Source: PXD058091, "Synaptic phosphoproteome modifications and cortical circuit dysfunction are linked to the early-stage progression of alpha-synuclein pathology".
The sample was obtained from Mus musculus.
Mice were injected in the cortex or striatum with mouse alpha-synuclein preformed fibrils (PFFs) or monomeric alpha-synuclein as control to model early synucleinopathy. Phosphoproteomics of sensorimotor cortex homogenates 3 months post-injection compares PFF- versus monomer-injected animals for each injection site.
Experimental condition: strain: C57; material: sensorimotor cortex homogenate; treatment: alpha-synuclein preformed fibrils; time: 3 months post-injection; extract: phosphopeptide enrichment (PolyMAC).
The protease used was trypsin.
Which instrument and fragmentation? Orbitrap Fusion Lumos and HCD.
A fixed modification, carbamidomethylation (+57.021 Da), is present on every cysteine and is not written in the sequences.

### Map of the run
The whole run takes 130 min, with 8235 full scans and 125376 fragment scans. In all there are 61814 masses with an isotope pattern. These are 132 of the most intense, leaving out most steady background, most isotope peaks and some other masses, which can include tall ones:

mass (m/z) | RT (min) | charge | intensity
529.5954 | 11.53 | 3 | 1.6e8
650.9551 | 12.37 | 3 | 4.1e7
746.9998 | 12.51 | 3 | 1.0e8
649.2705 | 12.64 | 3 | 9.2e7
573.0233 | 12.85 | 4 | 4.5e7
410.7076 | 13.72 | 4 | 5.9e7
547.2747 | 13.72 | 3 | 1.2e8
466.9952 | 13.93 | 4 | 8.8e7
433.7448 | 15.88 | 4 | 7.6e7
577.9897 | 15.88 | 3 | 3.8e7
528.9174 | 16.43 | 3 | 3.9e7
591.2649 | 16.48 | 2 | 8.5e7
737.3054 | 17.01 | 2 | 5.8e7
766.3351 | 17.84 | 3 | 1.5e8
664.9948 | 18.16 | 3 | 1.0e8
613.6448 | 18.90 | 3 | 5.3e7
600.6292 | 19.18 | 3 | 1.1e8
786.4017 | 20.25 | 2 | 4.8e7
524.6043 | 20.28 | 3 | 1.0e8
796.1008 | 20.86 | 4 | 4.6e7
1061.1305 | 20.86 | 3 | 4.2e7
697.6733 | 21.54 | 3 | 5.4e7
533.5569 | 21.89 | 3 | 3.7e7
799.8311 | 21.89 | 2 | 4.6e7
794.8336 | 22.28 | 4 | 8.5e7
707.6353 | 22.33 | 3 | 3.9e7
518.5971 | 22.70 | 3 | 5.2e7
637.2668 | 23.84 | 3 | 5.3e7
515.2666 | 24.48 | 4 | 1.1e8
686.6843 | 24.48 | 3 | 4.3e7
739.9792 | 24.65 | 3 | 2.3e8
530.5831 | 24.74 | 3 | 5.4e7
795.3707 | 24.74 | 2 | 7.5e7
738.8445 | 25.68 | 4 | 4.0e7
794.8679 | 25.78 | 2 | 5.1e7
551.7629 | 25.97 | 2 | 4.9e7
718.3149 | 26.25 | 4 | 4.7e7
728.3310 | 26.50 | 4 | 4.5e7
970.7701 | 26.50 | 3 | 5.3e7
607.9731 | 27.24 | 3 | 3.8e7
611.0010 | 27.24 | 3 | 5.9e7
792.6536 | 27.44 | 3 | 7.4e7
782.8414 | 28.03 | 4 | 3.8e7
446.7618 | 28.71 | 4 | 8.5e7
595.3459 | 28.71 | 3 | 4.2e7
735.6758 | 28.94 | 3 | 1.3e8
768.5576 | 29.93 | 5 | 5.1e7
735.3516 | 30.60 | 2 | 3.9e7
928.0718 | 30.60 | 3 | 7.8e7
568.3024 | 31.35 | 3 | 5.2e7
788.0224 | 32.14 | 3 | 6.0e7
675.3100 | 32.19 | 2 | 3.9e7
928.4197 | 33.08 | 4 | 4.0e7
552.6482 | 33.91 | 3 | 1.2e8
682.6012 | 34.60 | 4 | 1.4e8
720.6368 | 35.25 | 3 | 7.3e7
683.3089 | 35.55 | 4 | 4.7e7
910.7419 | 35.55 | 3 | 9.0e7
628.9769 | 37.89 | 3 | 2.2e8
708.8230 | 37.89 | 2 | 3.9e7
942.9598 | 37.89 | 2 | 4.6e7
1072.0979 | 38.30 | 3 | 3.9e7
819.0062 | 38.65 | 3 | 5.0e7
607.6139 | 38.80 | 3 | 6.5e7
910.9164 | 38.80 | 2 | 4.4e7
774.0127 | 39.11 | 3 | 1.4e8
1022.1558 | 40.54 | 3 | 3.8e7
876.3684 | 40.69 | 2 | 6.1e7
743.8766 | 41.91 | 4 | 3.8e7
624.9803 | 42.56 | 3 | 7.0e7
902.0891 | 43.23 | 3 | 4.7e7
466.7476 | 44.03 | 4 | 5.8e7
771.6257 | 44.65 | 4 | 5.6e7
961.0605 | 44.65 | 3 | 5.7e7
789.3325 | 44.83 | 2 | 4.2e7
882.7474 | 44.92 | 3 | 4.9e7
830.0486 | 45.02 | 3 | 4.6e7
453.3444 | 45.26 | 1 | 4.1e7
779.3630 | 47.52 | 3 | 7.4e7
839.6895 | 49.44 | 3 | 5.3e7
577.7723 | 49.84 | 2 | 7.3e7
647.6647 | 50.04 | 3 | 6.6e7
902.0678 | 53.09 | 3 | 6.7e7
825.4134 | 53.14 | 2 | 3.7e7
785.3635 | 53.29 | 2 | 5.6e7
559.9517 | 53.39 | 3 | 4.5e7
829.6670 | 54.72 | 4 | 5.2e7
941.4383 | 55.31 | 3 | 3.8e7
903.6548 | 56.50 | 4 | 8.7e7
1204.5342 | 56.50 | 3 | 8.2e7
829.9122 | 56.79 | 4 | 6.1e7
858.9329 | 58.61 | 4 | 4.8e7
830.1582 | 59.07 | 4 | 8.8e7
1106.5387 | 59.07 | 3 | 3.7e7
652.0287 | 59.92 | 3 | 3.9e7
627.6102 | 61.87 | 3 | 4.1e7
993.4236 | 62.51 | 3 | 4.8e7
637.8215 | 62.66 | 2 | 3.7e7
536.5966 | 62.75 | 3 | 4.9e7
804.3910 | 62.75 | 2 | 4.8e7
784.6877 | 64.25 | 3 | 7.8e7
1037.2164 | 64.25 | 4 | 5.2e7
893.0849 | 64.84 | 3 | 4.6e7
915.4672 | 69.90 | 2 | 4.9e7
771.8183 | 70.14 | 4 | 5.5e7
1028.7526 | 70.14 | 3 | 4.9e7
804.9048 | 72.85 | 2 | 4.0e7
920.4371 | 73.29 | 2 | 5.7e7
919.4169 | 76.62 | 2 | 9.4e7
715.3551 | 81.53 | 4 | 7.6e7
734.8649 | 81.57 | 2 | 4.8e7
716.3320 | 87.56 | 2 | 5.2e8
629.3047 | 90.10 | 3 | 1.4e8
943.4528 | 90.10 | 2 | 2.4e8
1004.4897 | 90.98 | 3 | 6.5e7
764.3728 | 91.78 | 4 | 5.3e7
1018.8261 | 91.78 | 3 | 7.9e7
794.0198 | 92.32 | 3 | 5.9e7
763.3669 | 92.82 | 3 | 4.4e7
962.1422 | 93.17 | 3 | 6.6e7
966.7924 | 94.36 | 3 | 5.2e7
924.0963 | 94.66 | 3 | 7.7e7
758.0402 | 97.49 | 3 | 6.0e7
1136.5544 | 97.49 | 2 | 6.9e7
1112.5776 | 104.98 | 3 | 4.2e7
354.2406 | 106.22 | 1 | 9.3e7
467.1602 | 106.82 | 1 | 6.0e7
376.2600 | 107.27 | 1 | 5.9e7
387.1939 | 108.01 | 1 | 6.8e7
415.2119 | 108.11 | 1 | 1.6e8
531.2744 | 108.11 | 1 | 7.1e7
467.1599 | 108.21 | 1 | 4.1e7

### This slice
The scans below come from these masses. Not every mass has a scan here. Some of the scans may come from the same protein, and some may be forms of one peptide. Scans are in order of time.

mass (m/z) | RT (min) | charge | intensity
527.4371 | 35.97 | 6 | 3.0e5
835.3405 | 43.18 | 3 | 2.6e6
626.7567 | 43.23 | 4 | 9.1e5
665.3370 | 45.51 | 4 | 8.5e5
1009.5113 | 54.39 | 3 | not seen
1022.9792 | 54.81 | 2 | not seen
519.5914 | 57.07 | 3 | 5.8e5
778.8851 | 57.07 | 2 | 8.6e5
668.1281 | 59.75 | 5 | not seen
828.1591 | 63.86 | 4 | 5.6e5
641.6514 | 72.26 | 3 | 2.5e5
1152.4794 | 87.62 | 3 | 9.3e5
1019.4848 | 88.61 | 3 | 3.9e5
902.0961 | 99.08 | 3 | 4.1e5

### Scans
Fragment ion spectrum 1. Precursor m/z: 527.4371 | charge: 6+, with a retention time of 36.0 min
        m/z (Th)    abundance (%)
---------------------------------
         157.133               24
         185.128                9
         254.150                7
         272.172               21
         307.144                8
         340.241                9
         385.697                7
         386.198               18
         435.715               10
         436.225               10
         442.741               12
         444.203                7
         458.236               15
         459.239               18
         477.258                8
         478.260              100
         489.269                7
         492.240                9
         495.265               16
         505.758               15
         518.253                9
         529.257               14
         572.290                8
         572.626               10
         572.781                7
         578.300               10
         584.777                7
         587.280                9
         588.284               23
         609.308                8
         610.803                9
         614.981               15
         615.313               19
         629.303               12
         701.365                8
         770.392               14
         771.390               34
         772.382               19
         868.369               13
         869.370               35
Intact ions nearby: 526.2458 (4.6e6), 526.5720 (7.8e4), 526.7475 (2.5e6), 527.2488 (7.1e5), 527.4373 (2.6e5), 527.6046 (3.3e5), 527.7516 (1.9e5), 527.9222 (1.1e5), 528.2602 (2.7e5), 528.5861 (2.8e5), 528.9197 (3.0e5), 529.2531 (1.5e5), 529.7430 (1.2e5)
ID: QLQQQREEKEQHGLQLQGEVSQLHCK via the M+1 peak
Assignment confidence: probable
Alternative assignments: none close
Protein: Early endosome antigen 1 (Eea1, Q8BL66)
Ions assigned: y2 307.144; y7++ 436.225; y3 444.203; y8-NH3++ 492.240; y9++ 529.257; b14+++ 578.300; y10-NH3++ 584.777; b5-NH3 609.308; b17+++ 701.365; y13++ 770.392; y6 772.382

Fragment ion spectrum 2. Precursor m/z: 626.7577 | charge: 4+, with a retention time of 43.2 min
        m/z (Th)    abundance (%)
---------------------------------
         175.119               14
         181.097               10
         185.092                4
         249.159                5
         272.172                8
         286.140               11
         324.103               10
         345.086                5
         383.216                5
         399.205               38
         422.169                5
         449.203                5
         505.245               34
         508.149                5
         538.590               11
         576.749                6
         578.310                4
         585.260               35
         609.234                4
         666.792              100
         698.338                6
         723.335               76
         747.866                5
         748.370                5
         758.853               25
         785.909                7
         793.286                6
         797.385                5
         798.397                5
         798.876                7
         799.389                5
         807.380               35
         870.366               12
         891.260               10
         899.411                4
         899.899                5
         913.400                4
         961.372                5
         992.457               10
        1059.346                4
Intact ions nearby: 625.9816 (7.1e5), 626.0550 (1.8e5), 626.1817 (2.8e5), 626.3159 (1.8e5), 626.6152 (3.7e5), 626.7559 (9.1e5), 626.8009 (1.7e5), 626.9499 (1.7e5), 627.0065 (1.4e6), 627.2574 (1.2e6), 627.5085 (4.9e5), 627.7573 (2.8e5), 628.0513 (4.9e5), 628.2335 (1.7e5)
ID: GDIYCS(ph)DPALYCPDEREHAR
Assignment confidence: secure
Alternative assignments: none close
Protein: Brain-enriched guanylate kinase-associated protein (Begain, Q68EF6)
Ions assigned: y1 175.119; b3 286.140; YC internal 324.103; y3 383.216; y6++ 399.205; b4 449.203; y8++ 505.245; y13+++ 538.590; y9-NH3++ 576.749; y9++ 585.260; b5 609.234; y10++ 666.792; y11++ 723.335; y12++ 758.853; b7-H3PO4 793.286; y13++ 807.380; b7 891.260; y15-H3PO4++ 899.411; b9-H3PO4 961.372; y8-NH3 992.457; b9 1059.346

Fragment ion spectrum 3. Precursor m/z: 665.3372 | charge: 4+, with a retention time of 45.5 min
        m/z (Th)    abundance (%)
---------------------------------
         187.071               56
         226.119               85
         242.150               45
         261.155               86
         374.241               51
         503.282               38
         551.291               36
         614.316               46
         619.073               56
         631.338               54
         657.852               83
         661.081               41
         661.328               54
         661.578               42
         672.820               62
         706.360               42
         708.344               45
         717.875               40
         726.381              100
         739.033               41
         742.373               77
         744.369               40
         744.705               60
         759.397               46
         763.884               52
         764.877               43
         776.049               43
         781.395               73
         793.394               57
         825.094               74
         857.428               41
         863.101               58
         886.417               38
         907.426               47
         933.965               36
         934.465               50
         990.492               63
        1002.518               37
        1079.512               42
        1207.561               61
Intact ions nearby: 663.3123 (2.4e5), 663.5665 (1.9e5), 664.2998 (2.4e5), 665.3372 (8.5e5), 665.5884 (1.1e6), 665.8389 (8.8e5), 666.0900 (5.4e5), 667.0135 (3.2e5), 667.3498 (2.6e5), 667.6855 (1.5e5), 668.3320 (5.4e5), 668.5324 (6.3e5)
ID: ADLQNHLDTAQHALQDKQQELNK
Assignment confidence: secure
Alternative assignments: none close
Protein: Early endosome antigen 1 (Eea1, Q8BL66)
Ions assigned: b2 187.071; LQ internal 242.150; y2 261.155; y3 374.241; y4 503.282; y5-NH3 614.316; y5 631.338; y11++ 657.852; p-NH3++++ 661.081; p-NH3++++ M+1 661.328; p-NH3++++ M+2 661.578; b12++ 672.820; y18+++ 706.360; b13++ 708.344; y12-NH3++ 717.875; y12++ 726.381; y6-NH3 742.373; y19+++ 744.369; y19+++ M+1 744.705; y6 759.397; b14++ 764.877; y13-H2O++ 781.395; y22+++ 863.101; b16++ 886.417; b8 907.426; y16++ 933.965; y16++ M+1 934.465; y17++ 990.492; y8 1002.518; b10 1079.512; b11 1207.561

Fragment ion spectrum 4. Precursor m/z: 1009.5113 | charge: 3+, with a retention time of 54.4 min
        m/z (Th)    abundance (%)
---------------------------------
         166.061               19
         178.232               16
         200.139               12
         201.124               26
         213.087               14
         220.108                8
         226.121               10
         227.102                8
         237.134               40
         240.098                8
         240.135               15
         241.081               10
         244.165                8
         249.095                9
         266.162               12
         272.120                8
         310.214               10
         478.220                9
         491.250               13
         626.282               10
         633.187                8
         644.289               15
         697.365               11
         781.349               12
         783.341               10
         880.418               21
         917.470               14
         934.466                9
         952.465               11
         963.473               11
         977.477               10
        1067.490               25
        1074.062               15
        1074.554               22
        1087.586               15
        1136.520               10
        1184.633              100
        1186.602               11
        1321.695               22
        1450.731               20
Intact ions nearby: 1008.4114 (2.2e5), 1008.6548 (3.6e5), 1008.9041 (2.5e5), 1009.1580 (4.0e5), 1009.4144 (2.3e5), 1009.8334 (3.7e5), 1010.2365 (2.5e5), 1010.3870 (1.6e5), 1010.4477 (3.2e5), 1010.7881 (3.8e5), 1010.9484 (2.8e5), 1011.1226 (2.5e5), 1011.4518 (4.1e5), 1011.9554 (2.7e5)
ID: VHKEDDGVPVICQVEHPAVTGNLQTQR
Assignment confidence: probable
Alternative assignments: none close
Protein: Cell adhesion molecule 1 (Cadm1, Q8R5M8)
Ions assigned: VT internal 201.124; b2 237.134; HK internal 266.162; PVI internal 310.214; PVICQV internal 697.365; b7 781.349; b8 880.418; y8 917.470; b9 977.477; y19++ 1074.062; y19++ M+1 1074.554; y10 1087.586; y11 1184.633; y12 1321.695; y13 1450.731

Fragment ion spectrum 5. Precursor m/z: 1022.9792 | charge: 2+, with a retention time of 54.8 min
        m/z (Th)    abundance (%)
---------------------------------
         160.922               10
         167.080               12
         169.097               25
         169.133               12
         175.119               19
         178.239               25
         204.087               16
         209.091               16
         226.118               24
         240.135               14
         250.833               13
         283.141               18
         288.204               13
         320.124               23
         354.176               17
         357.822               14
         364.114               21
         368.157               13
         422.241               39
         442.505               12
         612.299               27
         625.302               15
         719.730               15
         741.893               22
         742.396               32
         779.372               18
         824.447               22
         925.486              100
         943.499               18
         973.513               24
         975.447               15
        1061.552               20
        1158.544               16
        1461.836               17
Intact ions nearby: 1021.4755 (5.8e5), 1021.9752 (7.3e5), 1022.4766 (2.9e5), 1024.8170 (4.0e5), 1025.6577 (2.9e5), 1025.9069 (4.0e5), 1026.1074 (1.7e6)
ID: no peptide assigned

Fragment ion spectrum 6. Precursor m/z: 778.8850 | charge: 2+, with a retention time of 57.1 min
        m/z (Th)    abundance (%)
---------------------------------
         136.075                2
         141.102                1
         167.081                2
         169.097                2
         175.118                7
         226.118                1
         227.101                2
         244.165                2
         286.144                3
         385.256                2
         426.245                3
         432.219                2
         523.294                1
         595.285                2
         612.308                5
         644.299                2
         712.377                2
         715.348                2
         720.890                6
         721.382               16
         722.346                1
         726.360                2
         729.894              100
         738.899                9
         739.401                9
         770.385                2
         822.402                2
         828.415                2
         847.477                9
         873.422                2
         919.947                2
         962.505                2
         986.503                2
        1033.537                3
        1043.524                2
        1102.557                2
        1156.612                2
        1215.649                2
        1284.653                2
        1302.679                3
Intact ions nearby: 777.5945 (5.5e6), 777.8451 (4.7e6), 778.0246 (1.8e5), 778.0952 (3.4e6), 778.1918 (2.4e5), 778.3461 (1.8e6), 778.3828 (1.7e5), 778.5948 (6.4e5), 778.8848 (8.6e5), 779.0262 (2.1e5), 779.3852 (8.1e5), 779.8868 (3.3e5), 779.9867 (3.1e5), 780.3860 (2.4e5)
ID: RSLS(ph)ADNFIGIQR
Assignment confidence: probable
Alternative assignments: none close
Protein: Cyclin-Y-like protein 1 (Ccnyl1, D3YUJ3)
Ions assigned: y1 175.118; b4-H3PO4 426.245; b6-H3PO4 612.308; b7-H3PO4 726.360; p-H3PO4++ 729.894; y7 847.477; b8-H3PO4 873.422; y8 962.505; b9-H3PO4 986.503; y9 1033.537; b10-H3PO4 1043.524; y10-H3PO4 1102.557; b11-H3PO4 1156.612; y11-H3PO4 1215.649; b12-H3PO4 1284.653; y12-H3PO4 1302.679

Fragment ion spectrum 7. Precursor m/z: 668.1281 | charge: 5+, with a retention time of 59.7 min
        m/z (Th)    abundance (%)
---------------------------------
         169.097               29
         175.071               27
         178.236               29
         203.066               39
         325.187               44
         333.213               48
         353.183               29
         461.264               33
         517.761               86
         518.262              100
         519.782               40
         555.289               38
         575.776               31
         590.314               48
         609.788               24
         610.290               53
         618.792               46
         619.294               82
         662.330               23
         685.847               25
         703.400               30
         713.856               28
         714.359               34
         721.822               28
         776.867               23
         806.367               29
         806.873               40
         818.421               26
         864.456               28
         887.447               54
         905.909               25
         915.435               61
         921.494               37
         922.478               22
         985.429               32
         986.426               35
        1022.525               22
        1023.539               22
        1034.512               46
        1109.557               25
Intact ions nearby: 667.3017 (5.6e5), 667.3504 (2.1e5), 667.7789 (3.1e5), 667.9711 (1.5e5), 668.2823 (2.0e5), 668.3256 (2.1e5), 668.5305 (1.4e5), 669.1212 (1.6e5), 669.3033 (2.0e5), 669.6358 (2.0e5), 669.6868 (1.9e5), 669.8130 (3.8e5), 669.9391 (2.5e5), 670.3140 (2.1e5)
ID: KFSLQERPAGS(ph)CLGAQVGPYSTGPASHISPR via the M+1 peak
Assignment confidence: outside chance
Alternative assignments: KFS(ph)LQERPAGSCLGAQVGPYSTGPASHISPR via the M+1 peak (outside chance)
The doubt is over which residue is modified.
Protein: Calcium/calmodulin-dependent protein kinase kinase 1 (Camkk1, Q8VBY2), if the peptide is right
Ions assigned, taking the likeliest candidate: y11++ 555.289; y14++ 713.856; y14++ M+1 714.359; b14++ 806.367; b14++ M+1 806.873; y16-H2O++ 818.421; y8 864.456; b16++ 905.909; y9 921.494; y10 1022.525; y11 1109.557

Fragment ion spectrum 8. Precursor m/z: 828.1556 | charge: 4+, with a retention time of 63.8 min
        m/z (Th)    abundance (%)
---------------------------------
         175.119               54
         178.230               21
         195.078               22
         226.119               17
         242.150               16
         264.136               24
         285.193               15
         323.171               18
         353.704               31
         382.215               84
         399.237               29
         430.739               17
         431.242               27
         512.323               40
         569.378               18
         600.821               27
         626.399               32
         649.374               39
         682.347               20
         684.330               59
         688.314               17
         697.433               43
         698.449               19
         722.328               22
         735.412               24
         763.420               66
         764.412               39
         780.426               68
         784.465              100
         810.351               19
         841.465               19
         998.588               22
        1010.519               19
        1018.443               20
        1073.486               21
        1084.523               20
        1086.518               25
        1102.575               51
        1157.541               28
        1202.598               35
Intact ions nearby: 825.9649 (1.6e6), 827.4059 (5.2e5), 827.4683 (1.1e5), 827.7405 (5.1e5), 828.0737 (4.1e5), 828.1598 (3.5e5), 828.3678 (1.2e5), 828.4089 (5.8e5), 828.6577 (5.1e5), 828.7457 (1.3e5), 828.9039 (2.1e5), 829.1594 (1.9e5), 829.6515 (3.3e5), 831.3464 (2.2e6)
ID: RLEIHGGPPQNYIS(ph)SHTSEENVSAGPAILR
Assignment confidence: outside chance
Alternative assignments: RLEIHGGPPQNYISS(ph)HTSEENVSAGPAILR (outside chance); RLEIHGGPPQNYISSHTS(ph)EENVSAGPAILR (outside chance); RLEIHGGPPQNYISSHT(ph)SEENVSAGPAILR (outside chance)
The doubt is over which residue is modified.
Protein: DmX-like protein 1 (Dmxl1, Q6PNC0), if the peptide is right
Ions assigned, taking the likeliest candidate: y1 175.119; PQ internal 226.119; y5++ 285.193; PPQ internal 323.171; b6++ 353.704; b7++ 382.215; b3 399.237; b8++ 430.739; b4 512.323; y5 569.378; y6 626.399; b5 649.374; y7 697.433; b7 763.420; y8 784.465

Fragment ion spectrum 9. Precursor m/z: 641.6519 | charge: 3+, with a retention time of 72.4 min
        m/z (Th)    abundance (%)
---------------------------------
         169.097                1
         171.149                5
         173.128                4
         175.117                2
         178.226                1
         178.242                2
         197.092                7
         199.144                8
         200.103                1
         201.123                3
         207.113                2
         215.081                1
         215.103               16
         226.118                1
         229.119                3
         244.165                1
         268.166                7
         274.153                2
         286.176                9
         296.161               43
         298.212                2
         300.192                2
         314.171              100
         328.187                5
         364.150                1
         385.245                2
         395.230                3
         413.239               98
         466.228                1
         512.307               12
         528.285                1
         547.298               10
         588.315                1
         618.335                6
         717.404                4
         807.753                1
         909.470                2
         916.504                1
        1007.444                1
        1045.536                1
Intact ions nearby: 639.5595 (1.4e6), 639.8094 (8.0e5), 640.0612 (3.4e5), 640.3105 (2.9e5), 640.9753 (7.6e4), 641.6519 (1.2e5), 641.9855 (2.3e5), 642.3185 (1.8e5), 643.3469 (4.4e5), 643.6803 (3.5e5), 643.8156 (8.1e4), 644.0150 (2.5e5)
ID: AASTLGS(ph)PLEAQVAPGFAR
Assignment confidence: favoured
Alternative assignments: AAS(ph)TLGSPLEAQVAPGFAR (outside chance); AAST(ph)LGSPLEAQVAPGFAR (outside chance)
The doubt is over which residue is modified.
Protein: Brain-enriched guanylate kinase-associated protein (Begain, Q68EF6)
Ions assigned, taking the likeliest candidate: y1 175.117; y5++ 274.153; y5 547.298; y6 618.335; y7 717.404; b10-H3PO4 909.470; y9 916.504; b10 1007.444; y10 1045.536

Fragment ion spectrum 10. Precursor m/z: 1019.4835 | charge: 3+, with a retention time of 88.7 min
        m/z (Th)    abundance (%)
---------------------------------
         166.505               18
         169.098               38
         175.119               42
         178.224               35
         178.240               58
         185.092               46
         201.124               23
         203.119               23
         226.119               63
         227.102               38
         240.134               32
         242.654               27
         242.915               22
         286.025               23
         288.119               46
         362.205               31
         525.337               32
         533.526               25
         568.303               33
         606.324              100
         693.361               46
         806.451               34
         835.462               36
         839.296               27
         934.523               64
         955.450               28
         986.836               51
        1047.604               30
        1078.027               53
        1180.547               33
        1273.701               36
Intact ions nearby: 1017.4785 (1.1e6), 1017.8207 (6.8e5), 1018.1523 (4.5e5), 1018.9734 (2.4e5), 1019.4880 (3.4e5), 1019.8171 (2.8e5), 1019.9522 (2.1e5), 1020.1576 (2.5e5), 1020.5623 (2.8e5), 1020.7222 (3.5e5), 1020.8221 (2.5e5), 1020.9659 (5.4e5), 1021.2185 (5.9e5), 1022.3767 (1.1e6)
ID: ISEASWLPEEHYSSS(ph)PEKILSPFSQK
Assignment confidence: uncertain
Alternative assignments: ISEAS(ph)WLPEEHYSSSPEKILSPFSQK (outside chance); ISEASWLPEEHYS(ph)SSPEKILSPFSQK (outside chance); ISEASWLPEEHY(ph)SSSPEKILSPFSQK (outside chance)
The doubt is over which residue is modified.
Protein: DmX-like protein 1 (Dmxl1, Q6PNC0), if the peptide is right
Ions assigned, taking the likeliest candidate: b2 201.124; SEA internal 288.119; y3 362.205; y5 606.324; y6 693.361; y7 806.451; p-H3PO4+++ 986.836; y9 1047.604; y11 1273.701

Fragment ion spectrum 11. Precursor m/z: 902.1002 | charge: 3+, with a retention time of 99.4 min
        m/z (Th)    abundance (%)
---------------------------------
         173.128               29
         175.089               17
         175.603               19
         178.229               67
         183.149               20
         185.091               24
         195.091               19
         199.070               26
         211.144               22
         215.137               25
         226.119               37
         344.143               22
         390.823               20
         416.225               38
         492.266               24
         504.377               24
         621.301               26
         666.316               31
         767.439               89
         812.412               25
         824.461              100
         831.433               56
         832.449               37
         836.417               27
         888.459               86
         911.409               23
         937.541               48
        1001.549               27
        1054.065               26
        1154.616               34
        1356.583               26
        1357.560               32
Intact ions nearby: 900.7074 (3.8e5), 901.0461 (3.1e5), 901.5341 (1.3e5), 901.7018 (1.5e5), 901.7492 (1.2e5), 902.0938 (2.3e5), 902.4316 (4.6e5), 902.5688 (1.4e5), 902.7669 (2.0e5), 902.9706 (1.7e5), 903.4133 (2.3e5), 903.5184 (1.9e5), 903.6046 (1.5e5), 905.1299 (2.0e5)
ID: KGS(ph)LSIEDTFESISELGPLELM(ox)GR
Assignment confidence: uncertain
Alternative assignments: KGSLS(ph)IEDTFESISELGPLELM(ox)GR (outside chance); KGSLSIEDTFESIS(ph)ELGPLELM(ox)GR (outside chance)
The doubt is over which residue is modified.
Protein: Synaptotagmin-12 (Syt12, Q920N7)
Ions assigned, taking the likeliest candidate: y7++ 416.225; y4 492.266; y5 621.301; b6 666.316; y7-CH4SO 767.439; b8-H3PO4 812.412; y8-CH4SO 824.461; y7 831.433; y8 888.459; y9-CH4SO 937.541; y9 1001.549; b12-H2O 1356.583; b12-NH3 1357.560

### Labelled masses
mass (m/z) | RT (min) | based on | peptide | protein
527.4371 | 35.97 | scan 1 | QLQQQREEKEQHGLQLQGEVSQLHCK via the M+1 peak | Eea1
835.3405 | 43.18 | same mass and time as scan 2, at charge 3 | GDIYCS(ph)DPALYCPDEREHAR | Begain
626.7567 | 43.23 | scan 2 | GDIYCS(ph)DPALYCPDEREHAR | Begain
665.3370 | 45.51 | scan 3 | ADLQNHLDTAQHALQDKQQELNK | Eea1
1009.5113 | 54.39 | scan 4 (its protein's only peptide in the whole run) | VHKEDDGVPVICQVEHPAVTGNLQTQR | Cadm1 (rests on one peptide)
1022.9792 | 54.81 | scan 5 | not assigned | -
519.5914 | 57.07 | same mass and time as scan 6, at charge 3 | RSLS(ph)ADNFIGIQR | Ccnyl1
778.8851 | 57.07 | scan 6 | RSLS(ph)ADNFIGIQR | Ccnyl1
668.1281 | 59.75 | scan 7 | KFSLQERPAGS(ph)CLGAQVGPYSTGPASHISPR via the M+1 peak (only a guess) | Camkk1, if the peptide is right
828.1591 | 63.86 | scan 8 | RLEIHGGPPQNYIS(ph)SHTSEENVSAGPAILR (only a guess) | Dmxl1, if the peptide is right
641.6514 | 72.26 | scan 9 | AASTLGS(ph)PLEAQVAPGFAR (site uncertain) | Begain
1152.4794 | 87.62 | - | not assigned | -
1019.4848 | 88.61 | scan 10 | ISEASWLPEEHYSSS(ph)PEKILSPFSQK (only a guess) | Dmxl1, if the peptide is right
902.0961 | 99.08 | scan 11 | KGS(ph)LSIEDTFESISELGPLELM(ox)GR (site uncertain) | Syt12

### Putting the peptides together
- Scans 1 and 3: 2 peptides of Early endosome antigen 1 (Eea1, Q8BL66). These scans cover residues 397-422 and 663-685 of its 1411 residues.
- Scans 2 and 9: 2 peptides of Brain-enriched guanylate kinase-associated protein (Begain, Q68EF6). These scans cover residues 224-243 and 351-369 of its 600 residues.